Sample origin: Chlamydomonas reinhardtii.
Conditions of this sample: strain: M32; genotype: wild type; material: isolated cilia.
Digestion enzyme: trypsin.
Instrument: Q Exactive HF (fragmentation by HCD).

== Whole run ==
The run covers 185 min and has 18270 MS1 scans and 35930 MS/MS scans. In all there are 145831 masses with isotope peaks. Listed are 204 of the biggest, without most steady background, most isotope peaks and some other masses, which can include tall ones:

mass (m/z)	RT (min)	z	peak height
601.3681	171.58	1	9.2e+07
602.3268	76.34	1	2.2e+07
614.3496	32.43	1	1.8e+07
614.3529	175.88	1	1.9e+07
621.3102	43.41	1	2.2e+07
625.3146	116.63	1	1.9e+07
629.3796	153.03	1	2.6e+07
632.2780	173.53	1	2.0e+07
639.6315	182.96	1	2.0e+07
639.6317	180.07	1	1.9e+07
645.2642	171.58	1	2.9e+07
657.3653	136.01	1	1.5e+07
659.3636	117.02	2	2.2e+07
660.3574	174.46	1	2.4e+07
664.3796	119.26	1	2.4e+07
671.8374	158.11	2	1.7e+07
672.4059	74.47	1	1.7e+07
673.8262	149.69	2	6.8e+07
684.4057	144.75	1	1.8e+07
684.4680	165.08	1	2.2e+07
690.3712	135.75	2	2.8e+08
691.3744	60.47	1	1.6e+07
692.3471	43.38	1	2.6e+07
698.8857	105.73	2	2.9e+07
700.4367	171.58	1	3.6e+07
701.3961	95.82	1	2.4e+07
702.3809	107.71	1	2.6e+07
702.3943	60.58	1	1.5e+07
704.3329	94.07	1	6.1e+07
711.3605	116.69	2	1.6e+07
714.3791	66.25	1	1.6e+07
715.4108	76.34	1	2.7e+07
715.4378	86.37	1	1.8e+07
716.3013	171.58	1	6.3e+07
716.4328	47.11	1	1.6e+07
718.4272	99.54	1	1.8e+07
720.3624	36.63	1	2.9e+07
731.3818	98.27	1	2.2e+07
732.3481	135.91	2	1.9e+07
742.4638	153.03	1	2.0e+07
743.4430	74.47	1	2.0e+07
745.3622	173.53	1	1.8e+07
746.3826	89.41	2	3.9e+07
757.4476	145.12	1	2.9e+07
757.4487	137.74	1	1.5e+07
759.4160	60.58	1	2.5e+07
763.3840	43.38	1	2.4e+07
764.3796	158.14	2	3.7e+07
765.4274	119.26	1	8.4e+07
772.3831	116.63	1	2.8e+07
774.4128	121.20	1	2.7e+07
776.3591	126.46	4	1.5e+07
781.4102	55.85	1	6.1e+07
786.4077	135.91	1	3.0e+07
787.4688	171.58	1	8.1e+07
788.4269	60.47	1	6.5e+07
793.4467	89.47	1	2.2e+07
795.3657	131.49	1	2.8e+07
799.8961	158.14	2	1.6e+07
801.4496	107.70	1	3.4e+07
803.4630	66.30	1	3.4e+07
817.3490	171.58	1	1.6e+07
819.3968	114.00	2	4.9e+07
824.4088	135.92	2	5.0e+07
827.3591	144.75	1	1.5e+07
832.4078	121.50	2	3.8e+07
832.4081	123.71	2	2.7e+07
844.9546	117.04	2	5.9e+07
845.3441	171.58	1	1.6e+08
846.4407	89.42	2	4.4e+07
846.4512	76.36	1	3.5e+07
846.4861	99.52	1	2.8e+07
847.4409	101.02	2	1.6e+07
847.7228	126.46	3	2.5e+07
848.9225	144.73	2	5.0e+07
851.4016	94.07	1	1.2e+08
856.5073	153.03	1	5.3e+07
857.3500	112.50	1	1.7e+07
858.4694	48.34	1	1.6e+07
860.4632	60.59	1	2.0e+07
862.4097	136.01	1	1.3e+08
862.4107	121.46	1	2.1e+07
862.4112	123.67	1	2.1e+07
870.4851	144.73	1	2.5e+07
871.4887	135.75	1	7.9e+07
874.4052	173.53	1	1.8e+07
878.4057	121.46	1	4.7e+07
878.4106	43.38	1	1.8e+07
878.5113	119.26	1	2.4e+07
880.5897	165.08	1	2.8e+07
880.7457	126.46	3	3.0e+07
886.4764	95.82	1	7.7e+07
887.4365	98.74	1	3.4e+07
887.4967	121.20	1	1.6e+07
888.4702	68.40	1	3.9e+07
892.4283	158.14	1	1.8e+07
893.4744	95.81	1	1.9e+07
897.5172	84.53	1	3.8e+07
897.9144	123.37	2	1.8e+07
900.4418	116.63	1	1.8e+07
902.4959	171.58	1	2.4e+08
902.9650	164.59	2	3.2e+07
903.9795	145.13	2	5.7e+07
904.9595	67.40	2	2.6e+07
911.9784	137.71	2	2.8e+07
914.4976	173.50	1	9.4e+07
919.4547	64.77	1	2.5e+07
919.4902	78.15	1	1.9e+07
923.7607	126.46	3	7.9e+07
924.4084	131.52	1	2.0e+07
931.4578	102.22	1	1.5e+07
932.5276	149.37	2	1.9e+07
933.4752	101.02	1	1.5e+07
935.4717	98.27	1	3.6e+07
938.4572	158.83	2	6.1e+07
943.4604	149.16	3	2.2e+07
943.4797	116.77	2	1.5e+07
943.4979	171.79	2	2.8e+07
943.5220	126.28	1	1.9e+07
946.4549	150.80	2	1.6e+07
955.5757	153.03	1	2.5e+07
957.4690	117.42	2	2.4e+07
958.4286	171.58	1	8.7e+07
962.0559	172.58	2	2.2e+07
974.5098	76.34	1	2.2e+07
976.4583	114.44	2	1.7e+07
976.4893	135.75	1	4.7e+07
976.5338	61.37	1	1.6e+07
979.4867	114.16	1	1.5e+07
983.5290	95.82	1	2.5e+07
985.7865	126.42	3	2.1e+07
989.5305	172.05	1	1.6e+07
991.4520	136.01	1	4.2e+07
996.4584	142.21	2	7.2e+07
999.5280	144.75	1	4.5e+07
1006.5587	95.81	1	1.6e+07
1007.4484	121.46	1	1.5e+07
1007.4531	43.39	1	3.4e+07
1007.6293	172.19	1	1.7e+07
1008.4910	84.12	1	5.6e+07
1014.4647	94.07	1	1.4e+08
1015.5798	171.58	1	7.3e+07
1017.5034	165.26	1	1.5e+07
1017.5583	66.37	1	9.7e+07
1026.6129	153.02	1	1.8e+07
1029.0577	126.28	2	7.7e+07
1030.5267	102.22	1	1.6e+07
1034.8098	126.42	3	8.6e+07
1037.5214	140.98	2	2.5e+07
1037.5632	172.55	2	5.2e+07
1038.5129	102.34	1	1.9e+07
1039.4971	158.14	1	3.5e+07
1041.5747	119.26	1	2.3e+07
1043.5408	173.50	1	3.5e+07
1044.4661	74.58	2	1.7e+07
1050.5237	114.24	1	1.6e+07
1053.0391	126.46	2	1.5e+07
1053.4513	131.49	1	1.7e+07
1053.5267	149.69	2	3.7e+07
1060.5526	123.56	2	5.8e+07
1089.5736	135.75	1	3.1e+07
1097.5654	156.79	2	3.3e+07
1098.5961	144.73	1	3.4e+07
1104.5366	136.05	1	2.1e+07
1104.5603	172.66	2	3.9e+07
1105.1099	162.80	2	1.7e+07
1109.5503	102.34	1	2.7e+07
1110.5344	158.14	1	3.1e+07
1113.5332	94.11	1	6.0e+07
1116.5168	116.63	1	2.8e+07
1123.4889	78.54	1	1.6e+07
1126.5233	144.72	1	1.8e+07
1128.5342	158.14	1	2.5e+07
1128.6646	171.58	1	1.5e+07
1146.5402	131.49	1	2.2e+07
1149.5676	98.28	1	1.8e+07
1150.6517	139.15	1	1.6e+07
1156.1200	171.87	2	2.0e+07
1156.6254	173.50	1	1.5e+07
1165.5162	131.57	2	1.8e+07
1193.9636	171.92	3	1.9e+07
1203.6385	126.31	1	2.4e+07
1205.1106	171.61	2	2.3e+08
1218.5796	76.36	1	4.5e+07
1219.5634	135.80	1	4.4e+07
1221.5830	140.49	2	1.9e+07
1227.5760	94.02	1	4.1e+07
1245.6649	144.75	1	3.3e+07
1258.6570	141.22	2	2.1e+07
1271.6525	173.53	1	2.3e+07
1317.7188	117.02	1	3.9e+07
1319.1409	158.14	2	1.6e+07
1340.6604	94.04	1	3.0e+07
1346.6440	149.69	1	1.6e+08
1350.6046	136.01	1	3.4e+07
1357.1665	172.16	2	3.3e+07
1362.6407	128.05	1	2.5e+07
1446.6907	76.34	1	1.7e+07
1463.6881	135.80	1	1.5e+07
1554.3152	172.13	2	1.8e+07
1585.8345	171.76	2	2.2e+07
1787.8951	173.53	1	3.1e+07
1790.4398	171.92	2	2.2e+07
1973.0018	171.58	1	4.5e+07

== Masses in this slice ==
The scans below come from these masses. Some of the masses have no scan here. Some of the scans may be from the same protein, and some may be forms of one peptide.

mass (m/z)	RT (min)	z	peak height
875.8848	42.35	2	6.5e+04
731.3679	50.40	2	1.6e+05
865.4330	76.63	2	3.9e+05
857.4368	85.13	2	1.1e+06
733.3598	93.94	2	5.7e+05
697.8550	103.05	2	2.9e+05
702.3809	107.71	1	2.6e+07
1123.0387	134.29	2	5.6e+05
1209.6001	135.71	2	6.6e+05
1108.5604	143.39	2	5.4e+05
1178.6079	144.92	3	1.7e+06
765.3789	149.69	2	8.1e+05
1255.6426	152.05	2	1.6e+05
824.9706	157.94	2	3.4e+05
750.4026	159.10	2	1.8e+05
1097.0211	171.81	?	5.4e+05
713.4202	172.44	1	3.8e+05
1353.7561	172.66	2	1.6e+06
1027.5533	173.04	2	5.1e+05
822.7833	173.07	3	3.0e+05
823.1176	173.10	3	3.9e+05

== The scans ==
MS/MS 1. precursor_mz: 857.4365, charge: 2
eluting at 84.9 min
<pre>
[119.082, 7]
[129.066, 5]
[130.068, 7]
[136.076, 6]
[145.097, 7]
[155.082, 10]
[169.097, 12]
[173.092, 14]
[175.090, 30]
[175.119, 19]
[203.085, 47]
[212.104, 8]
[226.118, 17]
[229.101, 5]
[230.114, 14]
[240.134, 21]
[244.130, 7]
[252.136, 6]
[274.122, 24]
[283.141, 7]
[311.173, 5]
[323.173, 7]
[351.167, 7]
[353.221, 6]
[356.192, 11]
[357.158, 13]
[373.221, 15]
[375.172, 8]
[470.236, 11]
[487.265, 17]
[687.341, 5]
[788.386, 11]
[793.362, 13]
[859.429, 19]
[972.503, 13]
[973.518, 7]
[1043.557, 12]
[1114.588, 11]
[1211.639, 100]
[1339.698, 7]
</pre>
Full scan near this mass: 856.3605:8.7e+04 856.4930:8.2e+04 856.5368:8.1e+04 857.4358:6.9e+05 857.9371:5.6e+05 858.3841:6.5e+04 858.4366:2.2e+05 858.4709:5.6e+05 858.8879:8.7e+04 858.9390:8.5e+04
Fragment matches:
* 145.097 = int. AT-CO
* 155.082 = int. AT-H2O
* 169.097 = int. PA
* 173.092 = int. AT
* 175.090 = a_2
* 175.119 = y_1
* 203.085 = b_2
* 212.104 = int. NP
* 226.118 = int. QP
* 230.114 = int. TQ
* 240.134 = int. PAA
* 244.130 = int. AAT
* 274.122 = b_3
* 353.221 = int. PAAL
* 356.192 = y_3-NH3
* 357.158 = b_4-H2O
* 373.221 = y_3
* 375.172 = b_4
* 470.236 = y_4-NH3
* 487.265 = y_4
* 687.341 = y_6
* 788.386 = y_7
* 859.429 = y_8
* 972.503 = y_9
* 1043.557 = y_10
* 1114.588 = y_11
* 1211.639 = y_12
* 1339.698 = y_13
Likeliest peptide: MAATQPAALATAENPTR
Posterior probability: 0.99
Close rivals: nothing close

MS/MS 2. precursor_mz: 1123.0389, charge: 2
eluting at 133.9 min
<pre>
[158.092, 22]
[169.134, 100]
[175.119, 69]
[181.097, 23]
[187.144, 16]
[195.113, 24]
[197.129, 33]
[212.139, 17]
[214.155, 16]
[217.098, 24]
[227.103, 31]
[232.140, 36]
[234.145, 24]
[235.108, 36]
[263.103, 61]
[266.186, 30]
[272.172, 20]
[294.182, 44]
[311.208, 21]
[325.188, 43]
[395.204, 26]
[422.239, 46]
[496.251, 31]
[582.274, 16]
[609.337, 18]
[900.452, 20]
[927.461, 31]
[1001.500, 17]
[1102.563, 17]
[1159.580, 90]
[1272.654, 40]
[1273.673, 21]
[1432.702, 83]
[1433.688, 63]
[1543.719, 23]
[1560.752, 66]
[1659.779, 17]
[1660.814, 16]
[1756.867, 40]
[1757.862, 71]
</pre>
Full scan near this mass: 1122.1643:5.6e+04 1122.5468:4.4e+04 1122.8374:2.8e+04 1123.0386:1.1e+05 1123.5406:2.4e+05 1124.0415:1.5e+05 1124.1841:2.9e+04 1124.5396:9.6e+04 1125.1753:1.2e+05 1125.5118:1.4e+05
Fragment matches:
* 158.092 = y_1-NH3
* 169.134 = int. PV-CO
* 175.119 = y_1
* 195.113 = int. PP
* 197.129 = int. PV
* 227.103 = int. EP
* 232.140 = y_2
* 235.108 = a_2
* 263.103 = b_2
* 294.182 = int. PPV
* 325.188 = int. PVQ
* 395.204 = y_3
* 422.239 = int. PPVQ
* 496.251 = y_4
* 582.274 = int. PPVQC[+57.0215]
* 609.337 = y_5
* 900.452 = y_7
* 927.461 = y_16++
* 1001.500 = y_8
* 1102.563 = y_9
* 1159.580 = y_10
* 1272.654 = y_11
* 1432.702 = y_12
* 1543.719 = y_13-NH3
* 1560.752 = y_13
* 1756.867 = y_15
* 1757.862 = y_15 isotope
Likeliest peptide: FDEPPVQC[+57.0215]LGTTYQLTYGR
Posterior probability: 0.99
Close rivals: nothing close

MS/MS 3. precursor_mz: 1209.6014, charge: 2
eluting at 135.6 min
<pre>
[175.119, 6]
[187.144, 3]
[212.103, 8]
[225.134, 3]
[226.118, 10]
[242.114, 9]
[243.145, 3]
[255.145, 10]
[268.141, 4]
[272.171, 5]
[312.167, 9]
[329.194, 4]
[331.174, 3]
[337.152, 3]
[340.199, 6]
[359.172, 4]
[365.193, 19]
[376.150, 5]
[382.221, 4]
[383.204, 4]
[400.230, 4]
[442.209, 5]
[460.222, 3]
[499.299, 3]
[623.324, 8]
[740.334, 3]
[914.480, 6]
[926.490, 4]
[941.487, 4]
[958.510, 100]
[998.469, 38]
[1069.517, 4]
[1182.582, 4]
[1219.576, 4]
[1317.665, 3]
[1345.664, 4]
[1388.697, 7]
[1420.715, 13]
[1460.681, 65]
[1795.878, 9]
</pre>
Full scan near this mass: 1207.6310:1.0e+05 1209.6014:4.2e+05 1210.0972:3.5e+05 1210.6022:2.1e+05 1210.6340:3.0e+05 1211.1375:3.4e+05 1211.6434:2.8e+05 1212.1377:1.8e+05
Fragment matches:
* 175.119 = y_1
* 212.103 = int. PN
* 226.118 = int. QP
* 242.114 = b_2
* 255.145 = y_2-NH3
* 272.171 = y_2
* 312.167 = y_3-NH3
* 329.194 = y_3
* 359.172 = int. PNF
* 376.150 = int. PYD
* 382.221 = y_4-H2O
* 383.204 = y_4-NH3
* 400.230 = y_4
* 460.222 = int. PNFT
* 499.299 = y_5
* 623.324 = b_5
* 941.487 = y_9-NH3
* 958.510 = y_9
* 998.469 = b_8
* 1182.582 = b_10
* 1219.576 = y_11-NH3
* 1317.665 = a_11
* 1345.664 = b_11
* 1420.715 = y_13
* 1460.681 = b_12
* 1795.878 = y_16
Likeliest peptide: [+42.0106]-AQPQRPYDALYDPNFTVAGPR
Posterior probability: 0.99
Close rivals: nothing close

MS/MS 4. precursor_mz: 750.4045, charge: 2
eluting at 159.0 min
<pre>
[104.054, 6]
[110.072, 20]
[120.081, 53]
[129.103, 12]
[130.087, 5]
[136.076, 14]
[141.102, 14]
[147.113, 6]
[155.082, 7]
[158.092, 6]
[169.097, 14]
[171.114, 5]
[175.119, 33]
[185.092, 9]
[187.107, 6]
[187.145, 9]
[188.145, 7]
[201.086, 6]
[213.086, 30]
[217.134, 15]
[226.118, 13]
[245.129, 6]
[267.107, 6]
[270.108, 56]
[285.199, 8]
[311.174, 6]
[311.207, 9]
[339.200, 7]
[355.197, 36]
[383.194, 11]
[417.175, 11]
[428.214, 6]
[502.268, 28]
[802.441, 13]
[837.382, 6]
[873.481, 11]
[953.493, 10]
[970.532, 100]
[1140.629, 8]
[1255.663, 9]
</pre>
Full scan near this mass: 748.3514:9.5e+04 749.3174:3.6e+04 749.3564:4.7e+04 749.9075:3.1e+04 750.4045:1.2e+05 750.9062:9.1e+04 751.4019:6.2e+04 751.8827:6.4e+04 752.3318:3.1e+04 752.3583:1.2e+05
Fragment matches:
* 120.081 = imm F
* 141.102 = int. PA-CO
* 158.092 = y_1-NH3
* 169.097 = int. PA
* 171.114 = int. GL
* 175.119 = y_1
* 185.092 = int. PD-CO
* 213.086 = int. PD
* 217.134 = a_2
* 226.118 = int. PAG
* 245.129 = b_2
* 270.108 = int. PDG
* 339.200 = int. GLPA
* 383.194 = int. PDGL
* 417.175 = b_4
* 428.214 = int. GLQE
* 802.441 = y_7
* 873.481 = y_8
* 970.532 = y_9
* 1140.629 = y_11
* 1255.663 = y_12
Likeliest peptide: FPDGLPAGLQEVTR
Posterior probability: 0.99
Close rivals: nothing close

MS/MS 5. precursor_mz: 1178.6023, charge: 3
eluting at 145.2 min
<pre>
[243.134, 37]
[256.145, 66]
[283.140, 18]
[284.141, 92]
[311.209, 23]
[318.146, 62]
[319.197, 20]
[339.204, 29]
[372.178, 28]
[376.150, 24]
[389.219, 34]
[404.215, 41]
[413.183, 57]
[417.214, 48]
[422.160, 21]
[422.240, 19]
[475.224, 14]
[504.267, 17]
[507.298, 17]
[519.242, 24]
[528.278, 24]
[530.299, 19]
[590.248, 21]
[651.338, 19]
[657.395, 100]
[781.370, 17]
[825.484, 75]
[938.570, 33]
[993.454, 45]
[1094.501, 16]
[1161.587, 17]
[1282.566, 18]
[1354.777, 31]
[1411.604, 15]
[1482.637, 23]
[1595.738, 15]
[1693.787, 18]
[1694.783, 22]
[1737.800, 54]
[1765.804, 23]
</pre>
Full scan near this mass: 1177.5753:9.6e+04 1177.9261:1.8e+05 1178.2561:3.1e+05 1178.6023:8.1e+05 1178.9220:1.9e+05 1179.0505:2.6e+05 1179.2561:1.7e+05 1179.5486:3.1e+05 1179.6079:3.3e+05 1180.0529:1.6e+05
Fragment matches:
* 318.146 = int. PGY
* 319.197 = y_3
* 339.204 = int. PGAL
* 413.183 = int. PWE
* 417.214 = int. PGYV
* 507.298 = int. PAPGAL
* 530.299 = int. PGYVL
* 657.395 = y_7
* 825.484 = y_9
* 938.570 = y_10
* 1354.777 = y_14
* 1737.800 = a_16
* 1765.804 = b_16
Likeliest peptide: TIGTQSDYRENEAQTAPWEPGYVLPAPGALTAK selected as M+2
Posterior probability: 0.60
Close rivals: nothing close

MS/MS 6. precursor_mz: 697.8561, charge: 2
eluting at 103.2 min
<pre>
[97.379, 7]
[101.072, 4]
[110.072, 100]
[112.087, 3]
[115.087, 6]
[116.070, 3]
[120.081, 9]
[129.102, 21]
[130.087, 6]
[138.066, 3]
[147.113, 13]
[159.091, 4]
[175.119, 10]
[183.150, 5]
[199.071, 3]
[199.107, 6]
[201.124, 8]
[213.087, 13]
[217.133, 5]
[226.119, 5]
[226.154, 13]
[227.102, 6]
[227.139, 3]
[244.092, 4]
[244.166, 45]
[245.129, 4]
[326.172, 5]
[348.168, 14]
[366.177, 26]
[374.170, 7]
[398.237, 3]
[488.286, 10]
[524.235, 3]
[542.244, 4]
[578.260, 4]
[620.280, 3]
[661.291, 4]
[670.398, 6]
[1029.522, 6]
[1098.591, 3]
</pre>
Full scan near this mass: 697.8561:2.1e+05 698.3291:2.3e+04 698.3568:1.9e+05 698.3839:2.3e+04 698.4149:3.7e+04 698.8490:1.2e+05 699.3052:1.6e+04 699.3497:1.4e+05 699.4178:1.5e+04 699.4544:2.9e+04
Fragment matches:
* 110.072 = imm H
* 120.081 = imm F
* 129.102 = y_1-H2O
* 130.087 = y_1-NH3
* 147.113 = y_1
* 199.107 = int. EP-CO
* 201.124 = a_2
* 213.087 = int. PD
* 217.133 = int. PF-CO
* 226.154 = y_2-H2O
* 227.102 = int. EP
* 227.139 = y_2-NH3
* 244.166 = y_2
* 245.129 = int. PF
* 326.172 = int. PDL
* 348.168 = b_3-H2O
* 366.177 = b_3
* 374.170 = int. EPF
* 488.286 = y_4
* 542.244 = int. PDLSE
* 578.260 = b_5
* 1029.522 = y_9
Likeliest peptide: DLHPDLSEPFPK
Posterior probability: 0.90
Close rivals: nothing close

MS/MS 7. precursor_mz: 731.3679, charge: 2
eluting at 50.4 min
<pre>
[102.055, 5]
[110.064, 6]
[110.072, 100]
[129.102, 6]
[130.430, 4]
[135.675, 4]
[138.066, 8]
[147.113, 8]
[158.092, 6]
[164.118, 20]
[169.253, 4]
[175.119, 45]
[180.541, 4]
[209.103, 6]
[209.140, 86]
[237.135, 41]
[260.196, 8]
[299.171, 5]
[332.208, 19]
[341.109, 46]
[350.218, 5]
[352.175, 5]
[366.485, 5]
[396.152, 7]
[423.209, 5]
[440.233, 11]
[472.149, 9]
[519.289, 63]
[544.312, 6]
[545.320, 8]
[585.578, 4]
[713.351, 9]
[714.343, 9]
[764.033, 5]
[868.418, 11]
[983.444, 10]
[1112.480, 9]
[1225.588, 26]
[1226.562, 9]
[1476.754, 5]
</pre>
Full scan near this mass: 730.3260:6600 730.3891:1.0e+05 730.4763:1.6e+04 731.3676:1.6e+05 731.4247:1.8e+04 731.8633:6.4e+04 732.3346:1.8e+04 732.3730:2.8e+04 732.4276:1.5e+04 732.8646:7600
Fragment matches:
* 102.055 = imm E
* 110.072 = imm H
* 158.092 = y_1-NH3
* 175.119 = y_1
* 209.103 = int. AH
* 209.140 = a_2
* 237.135 = b_2
* 332.208 = b_3-H2O
* 350.218 = b_3
* 352.175 = y_3-NH3
* 423.209 = y_4-NH3
* 440.233 = y_4
* 868.418 = y_8
* 983.444 = y_9
* 1112.480 = y_10
* 1225.588 = y_11
Likeliest peptide: HVIEDEVAEAHGR
Posterior probability: 0.90
Close rivals: nothing close

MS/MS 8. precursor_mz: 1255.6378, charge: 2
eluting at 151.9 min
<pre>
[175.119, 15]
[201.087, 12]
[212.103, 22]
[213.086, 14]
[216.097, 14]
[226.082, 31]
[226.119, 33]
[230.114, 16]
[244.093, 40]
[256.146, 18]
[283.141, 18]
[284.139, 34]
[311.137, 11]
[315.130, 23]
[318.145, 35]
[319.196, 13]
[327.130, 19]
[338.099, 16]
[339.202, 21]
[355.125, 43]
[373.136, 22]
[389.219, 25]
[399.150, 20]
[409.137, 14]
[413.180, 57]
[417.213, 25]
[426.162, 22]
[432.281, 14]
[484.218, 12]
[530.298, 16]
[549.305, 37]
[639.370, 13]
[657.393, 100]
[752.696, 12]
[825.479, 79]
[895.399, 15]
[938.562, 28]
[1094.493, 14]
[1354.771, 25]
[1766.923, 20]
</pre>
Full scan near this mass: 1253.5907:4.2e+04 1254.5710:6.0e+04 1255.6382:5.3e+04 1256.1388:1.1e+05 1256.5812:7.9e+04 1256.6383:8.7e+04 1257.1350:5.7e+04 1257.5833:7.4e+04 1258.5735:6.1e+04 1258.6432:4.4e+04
Fragment matches:
* 201.087 = int. EA
* 212.103 = int. QT-H2O
* 216.097 = a_2
* 226.082 = b_2-H2O
* 226.119 = int. APG
* 230.114 = int. QT
* 244.093 = b_2
* 256.146 = int. PW-CO
* 284.139 = int. PW
* 315.130 = int. NEA
* 318.145 = int. PGY
* 319.196 = y_3
* 339.202 = int. PGAL
* 355.125 = b_3-H2O
* 373.136 = b_3
* 413.180 = int. PWE
* 417.213 = int. PGYV
* 426.162 = b_4-H2O
* 432.281 = y_4
* 484.218 = int. APWE
* 530.298 = int. PGYVL
* 657.393 = y_7
* 825.479 = y_9
* 938.562 = y_10
* 1354.771 = y_14
* 1766.923 = y_17
Likeliest peptide: ENEAQTAPWEPGYVLPAPGALTAK
Posterior probability: 0.90
Close rivals: nothing close

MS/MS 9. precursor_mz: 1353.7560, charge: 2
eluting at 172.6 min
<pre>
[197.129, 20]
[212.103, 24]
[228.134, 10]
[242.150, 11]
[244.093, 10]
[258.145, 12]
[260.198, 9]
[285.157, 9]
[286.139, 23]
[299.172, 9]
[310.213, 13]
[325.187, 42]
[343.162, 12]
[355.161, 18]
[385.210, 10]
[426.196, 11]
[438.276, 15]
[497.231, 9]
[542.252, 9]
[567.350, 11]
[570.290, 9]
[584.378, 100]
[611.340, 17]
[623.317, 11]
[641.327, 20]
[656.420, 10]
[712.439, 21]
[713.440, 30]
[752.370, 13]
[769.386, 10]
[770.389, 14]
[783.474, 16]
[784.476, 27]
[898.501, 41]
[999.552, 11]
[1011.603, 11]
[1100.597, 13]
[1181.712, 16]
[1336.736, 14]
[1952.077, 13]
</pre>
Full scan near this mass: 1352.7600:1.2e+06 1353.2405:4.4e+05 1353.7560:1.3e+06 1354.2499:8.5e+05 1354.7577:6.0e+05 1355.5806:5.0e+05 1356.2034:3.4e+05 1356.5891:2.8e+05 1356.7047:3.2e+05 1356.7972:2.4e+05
Fragment matches:
* 228.134 = int. GGL
* 242.150 = int. VAA
* 258.145 = a_3
* 260.198 = y_2
* 285.157 = int. AAAA
* 286.139 = b_3
* 299.172 = int. VAAG
* 310.213 = int. LPV
* 325.187 = int. GGLP
* 355.161 = int. PEQ
* 385.210 = b_4
* 426.196 = int. PEQA
* 611.340 = int. PVLTEA
* 623.317 = b_8-H2O
* 641.327 = b_8
* 898.501 = y_9
* 999.552 = y_10
* 1100.597 = y_11
* 1952.077 = y_19
Likeliest peptide: N[+0.9840]GIVAAGGLPVLTEALQTTPEQAAAALK selected as M+1
Posterior probability: 0.90
Close rivals: nothing close

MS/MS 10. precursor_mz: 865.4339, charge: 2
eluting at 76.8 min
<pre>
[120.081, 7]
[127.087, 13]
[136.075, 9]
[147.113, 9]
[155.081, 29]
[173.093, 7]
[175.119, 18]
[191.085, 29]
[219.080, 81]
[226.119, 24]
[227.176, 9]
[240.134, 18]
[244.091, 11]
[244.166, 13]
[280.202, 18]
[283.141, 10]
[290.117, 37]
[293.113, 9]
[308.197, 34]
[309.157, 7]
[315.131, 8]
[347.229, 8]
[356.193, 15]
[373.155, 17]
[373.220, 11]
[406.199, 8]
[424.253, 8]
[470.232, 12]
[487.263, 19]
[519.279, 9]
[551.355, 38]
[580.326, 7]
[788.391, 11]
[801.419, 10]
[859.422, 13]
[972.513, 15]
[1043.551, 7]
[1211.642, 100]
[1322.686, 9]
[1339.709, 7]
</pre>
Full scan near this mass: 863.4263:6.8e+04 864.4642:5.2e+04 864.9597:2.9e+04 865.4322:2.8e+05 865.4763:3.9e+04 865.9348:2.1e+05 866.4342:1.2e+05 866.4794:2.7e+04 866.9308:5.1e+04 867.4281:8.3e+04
Relative to scan 1, this peptide measures about 15.99 Da heavier. The peaks in common include that scan's y_3, y_4, y_7, y_8, y_9, y_10, y_12 and y_13. Moved by the same mass: that scan's b_2 to 219.080, b_3 to 290.117.
Fragment matches:
* 155.081 = b_2-CH4SO
* 173.093 = int. AT
* 175.119 = y_1
* 191.085 = a_2
* 219.080 = b_2
* 226.119 = b_3-CH4SO
* 240.134 = int. PAA
* 244.091 = int. EN
* 290.117 = b_3
* 315.131 = int. AEN
* 356.193 = y_3-NH3
* 373.155 = b_4-H2O
* 373.220 = y_3
* 424.253 = int. PAALA
* 470.232 = y_4-NH3
* 487.263 = y_4
* 788.391 = y_7
* 859.422 = y_8
* 972.513 = y_9
* 1043.551 = y_10
* 1211.642 = y_12
* 1339.709 = y_13
Likeliest peptide: M[+15.9949]AATQPAALATAENPTR
Posterior probability: 0.99
Close rivals: nothing close

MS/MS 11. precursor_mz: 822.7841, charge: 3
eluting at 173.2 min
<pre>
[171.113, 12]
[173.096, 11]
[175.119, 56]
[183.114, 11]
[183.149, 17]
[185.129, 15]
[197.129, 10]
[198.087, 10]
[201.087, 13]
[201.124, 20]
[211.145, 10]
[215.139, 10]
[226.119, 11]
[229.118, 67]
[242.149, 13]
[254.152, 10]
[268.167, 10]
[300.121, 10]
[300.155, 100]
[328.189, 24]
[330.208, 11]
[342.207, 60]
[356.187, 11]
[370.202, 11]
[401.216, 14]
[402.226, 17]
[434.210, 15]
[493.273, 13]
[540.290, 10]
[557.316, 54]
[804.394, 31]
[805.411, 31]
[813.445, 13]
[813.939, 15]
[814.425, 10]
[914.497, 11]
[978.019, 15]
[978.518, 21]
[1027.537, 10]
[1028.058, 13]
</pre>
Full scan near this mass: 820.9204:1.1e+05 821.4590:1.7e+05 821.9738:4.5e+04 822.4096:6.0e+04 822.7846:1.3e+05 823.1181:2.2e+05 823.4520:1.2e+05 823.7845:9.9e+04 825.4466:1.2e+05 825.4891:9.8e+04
Fragment matches:
* 171.113 = int. AV
* 175.119 = y_1
* 185.129 = int. AL
* 201.087 = int. AE
* 201.124 = a_2
* 229.118 = b_2
* 242.149 = int. AVA
* 300.155 = b_3
* 540.290 = y_4-NH3
* 557.316 = y_4
* 978.019 = y_19++
* 978.518 = y_19++ isotope
Likeliest peptide: IDALVGSAVAEVAAILAETDPERR
Posterior probability: 0.90
Close rivals: nothing close

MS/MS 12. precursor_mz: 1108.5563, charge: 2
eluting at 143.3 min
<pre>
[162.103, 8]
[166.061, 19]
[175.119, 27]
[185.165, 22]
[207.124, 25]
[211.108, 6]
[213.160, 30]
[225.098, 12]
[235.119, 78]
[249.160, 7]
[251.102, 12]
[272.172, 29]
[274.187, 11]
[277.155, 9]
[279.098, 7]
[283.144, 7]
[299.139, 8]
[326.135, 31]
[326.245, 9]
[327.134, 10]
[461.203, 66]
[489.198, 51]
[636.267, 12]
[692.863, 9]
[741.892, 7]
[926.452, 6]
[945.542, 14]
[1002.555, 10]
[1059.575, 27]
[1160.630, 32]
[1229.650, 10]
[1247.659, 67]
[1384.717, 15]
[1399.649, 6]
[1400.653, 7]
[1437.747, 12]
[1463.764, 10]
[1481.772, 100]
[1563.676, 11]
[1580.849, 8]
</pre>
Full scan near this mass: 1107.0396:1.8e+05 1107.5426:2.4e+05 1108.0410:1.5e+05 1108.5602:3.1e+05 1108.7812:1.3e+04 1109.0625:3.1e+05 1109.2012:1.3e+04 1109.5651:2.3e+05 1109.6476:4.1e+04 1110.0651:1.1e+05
Fragment matches:
* 175.119 = y_1
* 207.124 = int. PH-CO
* 211.108 = b_2
* 225.098 = int. HS
* 235.119 = int. PH
* 251.102 = int. DY-CO
* 279.098 = int. DY
* 326.135 = b_3
* 461.203 = a_4
* 489.198 = b_4
* 636.267 = b_5
* 692.863 = y_14++
* 926.452 = b_18-H2O++
* 945.542 = y_9
* 1002.555 = y_10
* 1059.575 = y_11
* 1160.630 = y_12
* 1229.650 = y_13-H2O
* 1247.659 = y_13
* 1384.717 = y_14
* 1463.764 = y_15-H2O
* 1481.772 = y_15
* 1580.849 = y_16
Likeliest peptide: [-17.0265]-QVDYFVPHSTGGPSTLSLTAR
Posterior probability: 0.99
Close rivals: nothing close

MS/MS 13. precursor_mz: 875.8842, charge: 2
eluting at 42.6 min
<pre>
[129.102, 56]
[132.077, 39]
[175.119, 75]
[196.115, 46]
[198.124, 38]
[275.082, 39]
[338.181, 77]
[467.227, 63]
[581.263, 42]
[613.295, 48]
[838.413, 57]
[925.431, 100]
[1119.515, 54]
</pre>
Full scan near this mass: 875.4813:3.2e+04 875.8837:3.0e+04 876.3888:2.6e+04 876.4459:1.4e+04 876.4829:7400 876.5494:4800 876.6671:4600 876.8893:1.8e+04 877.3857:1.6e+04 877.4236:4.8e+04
Fragment matches:
* 175.119 = y_1
* 275.082 = b_2
* 338.181 = y_2
* 467.227 = y_3
* 581.263 = y_4
* 838.413 = y_7
* 925.431 = y_8
* 1119.515 = y_10
Likeliest peptide: NC[+57.0215]GSGGVGHSGTVNEYR
Posterior probability: 0.99
Close rivals: nothing close

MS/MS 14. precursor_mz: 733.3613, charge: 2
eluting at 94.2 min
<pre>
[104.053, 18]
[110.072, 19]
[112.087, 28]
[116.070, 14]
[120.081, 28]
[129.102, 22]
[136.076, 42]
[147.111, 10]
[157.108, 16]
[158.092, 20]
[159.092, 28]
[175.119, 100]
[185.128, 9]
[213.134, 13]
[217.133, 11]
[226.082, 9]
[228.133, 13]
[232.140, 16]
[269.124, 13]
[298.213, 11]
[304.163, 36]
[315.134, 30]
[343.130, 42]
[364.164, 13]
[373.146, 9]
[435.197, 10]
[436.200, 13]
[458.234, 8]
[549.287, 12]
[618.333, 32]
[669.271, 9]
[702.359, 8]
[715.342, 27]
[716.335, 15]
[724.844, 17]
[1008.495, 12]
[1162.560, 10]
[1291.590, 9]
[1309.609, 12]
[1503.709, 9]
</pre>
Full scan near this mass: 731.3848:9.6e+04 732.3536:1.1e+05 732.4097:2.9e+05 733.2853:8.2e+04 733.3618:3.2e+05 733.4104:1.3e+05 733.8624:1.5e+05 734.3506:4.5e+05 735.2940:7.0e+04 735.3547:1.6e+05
Fragment matches:
* 104.053 = imm M
* 112.087 = imm R-NH3
* 157.108 = y_1-H2O
* 158.092 = y_1-NH3
* 175.119 = y_1
* 304.163 = y_2
* 458.234 = b_4
* 702.359 = b_6
* 724.844 = prec-NH3++
* 1008.495 = y_8
* 1162.560 = b_10
* 1291.590 = b_11
* 1309.609 = y_11
Likeliest peptide: RTAEMLLSMEER
Posterior probability: 0.90
Close rivals: nothing close

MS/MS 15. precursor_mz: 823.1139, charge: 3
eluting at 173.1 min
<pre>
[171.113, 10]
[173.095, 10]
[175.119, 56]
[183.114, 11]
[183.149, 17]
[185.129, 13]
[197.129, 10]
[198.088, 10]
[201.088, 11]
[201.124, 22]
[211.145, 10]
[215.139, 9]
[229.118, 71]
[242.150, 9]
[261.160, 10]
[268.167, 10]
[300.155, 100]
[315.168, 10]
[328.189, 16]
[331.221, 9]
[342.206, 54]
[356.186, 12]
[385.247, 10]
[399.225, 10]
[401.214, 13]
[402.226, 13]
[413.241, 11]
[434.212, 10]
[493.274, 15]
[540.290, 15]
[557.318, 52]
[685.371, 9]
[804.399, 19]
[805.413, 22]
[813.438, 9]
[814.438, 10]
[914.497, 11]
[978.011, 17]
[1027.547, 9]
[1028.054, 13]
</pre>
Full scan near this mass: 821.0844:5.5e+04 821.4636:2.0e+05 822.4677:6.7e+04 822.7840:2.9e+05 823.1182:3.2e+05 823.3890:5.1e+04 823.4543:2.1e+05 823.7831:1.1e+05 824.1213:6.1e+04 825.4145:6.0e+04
Fragment matches:
* 171.113 = int. AV
* 175.119 = y_1
* 185.129 = int. AL
* 201.088 = int. AE
* 201.124 = a_2
* 229.118 = b_2
* 242.150 = int. AVA
* 300.155 = b_3
* 315.168 = int. VGSA
* 331.221 = y_2
* 385.247 = a_4
* 399.225 = int. DALV
* 413.241 = b_4
* 540.290 = y_4-NH3
* 557.318 = y_4
* 978.011 = y_19++
* 1027.547 = y_20++
* 1028.054 = y_20++ isotope
Likeliest peptide: IDALVGSAVAEVAAILAETDPERR selected as M+1
Posterior probability: 0.90
Close rivals: nothing close

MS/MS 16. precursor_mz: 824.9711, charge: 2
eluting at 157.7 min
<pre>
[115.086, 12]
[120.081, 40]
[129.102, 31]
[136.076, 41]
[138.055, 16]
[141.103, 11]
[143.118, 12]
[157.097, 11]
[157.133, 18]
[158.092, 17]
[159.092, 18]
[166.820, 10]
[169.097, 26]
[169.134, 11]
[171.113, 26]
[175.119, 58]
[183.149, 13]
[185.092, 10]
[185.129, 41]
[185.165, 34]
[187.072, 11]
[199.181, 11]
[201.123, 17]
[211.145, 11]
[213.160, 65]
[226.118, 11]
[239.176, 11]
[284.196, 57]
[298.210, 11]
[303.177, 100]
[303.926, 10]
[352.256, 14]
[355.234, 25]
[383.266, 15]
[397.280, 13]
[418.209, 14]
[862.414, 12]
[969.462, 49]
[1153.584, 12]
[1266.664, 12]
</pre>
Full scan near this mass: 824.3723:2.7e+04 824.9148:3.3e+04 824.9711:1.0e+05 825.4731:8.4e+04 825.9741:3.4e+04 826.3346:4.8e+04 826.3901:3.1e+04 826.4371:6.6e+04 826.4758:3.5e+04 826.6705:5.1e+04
Fragment matches:
* 143.118 = int. VA-CO
* 157.133 = int. LA-CO
* 158.092 = y_1-NH3
* 171.113 = int. VA
* 175.119 = y_1
* 183.149 = int. LP-CO
* 185.129 = int. LA
* 185.165 = a_2
* 211.145 = int. LP
* 213.160 = b_2
* 284.196 = b_3
* 298.210 = int. LAL
* 303.177 = y_2
* 355.234 = int. AVLA
* 383.266 = b_4
* 397.280 = int. VLAL
* 418.209 = y_3
* 969.462 = y_8
* 1153.584 = y_10
* 1266.664 = y_11
Likeliest peptide: LVAVLALPELPDDQR
Posterior probability: 0.99
Close rivals: nothing close

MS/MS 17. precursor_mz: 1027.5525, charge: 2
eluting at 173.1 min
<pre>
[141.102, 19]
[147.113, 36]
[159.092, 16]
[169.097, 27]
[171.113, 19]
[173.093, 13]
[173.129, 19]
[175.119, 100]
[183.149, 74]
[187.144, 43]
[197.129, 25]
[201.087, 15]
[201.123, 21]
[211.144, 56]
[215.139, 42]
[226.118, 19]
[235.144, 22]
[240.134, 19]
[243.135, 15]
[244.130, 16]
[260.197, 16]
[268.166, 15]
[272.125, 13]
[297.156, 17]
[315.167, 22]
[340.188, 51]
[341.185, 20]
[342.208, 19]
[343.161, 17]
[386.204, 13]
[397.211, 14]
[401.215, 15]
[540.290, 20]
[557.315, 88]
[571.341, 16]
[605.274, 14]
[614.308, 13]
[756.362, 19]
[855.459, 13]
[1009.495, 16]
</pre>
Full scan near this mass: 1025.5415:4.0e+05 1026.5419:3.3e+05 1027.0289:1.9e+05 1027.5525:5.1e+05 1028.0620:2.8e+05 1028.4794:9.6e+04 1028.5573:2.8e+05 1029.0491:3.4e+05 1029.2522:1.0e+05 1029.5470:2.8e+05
Fragment matches:
* 175.119 = y_1
* 226.118 = b_3-H2O
* 244.130 = b_3
* 297.156 = b_4-H2O
* 315.167 = b_4
* 540.290 = y_4-NH3
* 557.315 = y_4
* 756.362 = y_6-NH3
* 855.459 = b_10
Likeliest peptide: VGSAVAEVAAILAETDPERR
Posterior probability: 0.90
Close rivals: nothing close

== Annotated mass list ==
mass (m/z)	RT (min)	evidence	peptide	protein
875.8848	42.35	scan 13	NC[+57.0215]GSGGVGHSGTVNEYR	Uncharacterized protein (A8JC52)
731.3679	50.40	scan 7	HVIEDEVAEAHGR	RSP8
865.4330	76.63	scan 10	M[+15.9949]AATQPAALATAENPTR	Uncharacterized protein (A8JC52)
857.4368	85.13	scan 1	MAATQPAALATAENPTR	Uncharacterized protein (A8JC52)
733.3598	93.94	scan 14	RTAEMLLSMEER	RSP8
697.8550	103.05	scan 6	DLHPDLSEPFPK	RSP8
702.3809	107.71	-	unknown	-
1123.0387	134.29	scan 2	FDEPPVQC[+57.0215]LGTTYQLTYGR	Uncharacterized protein (A8JC52)
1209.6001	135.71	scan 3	[+42.0106]-AQPQRPYDALYDPNFTVAGPR	CFAP91
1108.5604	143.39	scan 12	[-17.0265]-QVDYFVPHSTGGPSTLSLTAR	Uncharacterized protein (A8JC52)
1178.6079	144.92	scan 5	TIGTQSDYRENEAQTAPWEPGYVLPAPGALTAK selected as M+2 (uncertain)	CFAP91, if the peptide is right
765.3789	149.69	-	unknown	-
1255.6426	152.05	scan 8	ENEAQTAPWEPGYVLPAPGALTAK	CFAP91
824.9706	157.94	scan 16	LVAVLALPELPDDQR	RSP8
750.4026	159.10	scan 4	FPDGLPAGLQEVTR	CFAP91
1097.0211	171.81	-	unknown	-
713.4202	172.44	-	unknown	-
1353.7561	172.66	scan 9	N[+0.9840]GIVAAGGLPVLTEALQTTPEQAAAALK selected as M+1	RSP8
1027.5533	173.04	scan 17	VGSAVAEVAAILAETDPERR	CFAP91
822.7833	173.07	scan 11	IDALVGSAVAEVAAILAETDPERR	CFAP91
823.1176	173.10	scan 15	IDALVGSAVAEVAAILAETDPERR selected as M+1	CFAP91

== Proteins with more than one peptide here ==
- Scans 1, 2, 10, 12 and 13: 4 peptides of Uncharacterized protein (CHLRE_11g469000v5, A8JC52). These scans cover residues 9-25, 104-122, 140-160 and 179-195 of its 238 residues.
- Scans 3, 4, 8, 11, 15 and 17: 5 peptides of Cilia- and flagella-associated protein 91 (CFAP91, A8IH47). These scans cover residues 2-22, 160-183, 206-219 and 607-630 of its 1029 residues. Scan 5 may belong here too.
- Scans 6, 7, 9, 14 and 16: 5 peptides of Radial spike protein 8 (RSP8, Q27YU6). These scans cover residues 16-40, 46-60, 120-147 and 337-348 of its 378 residues.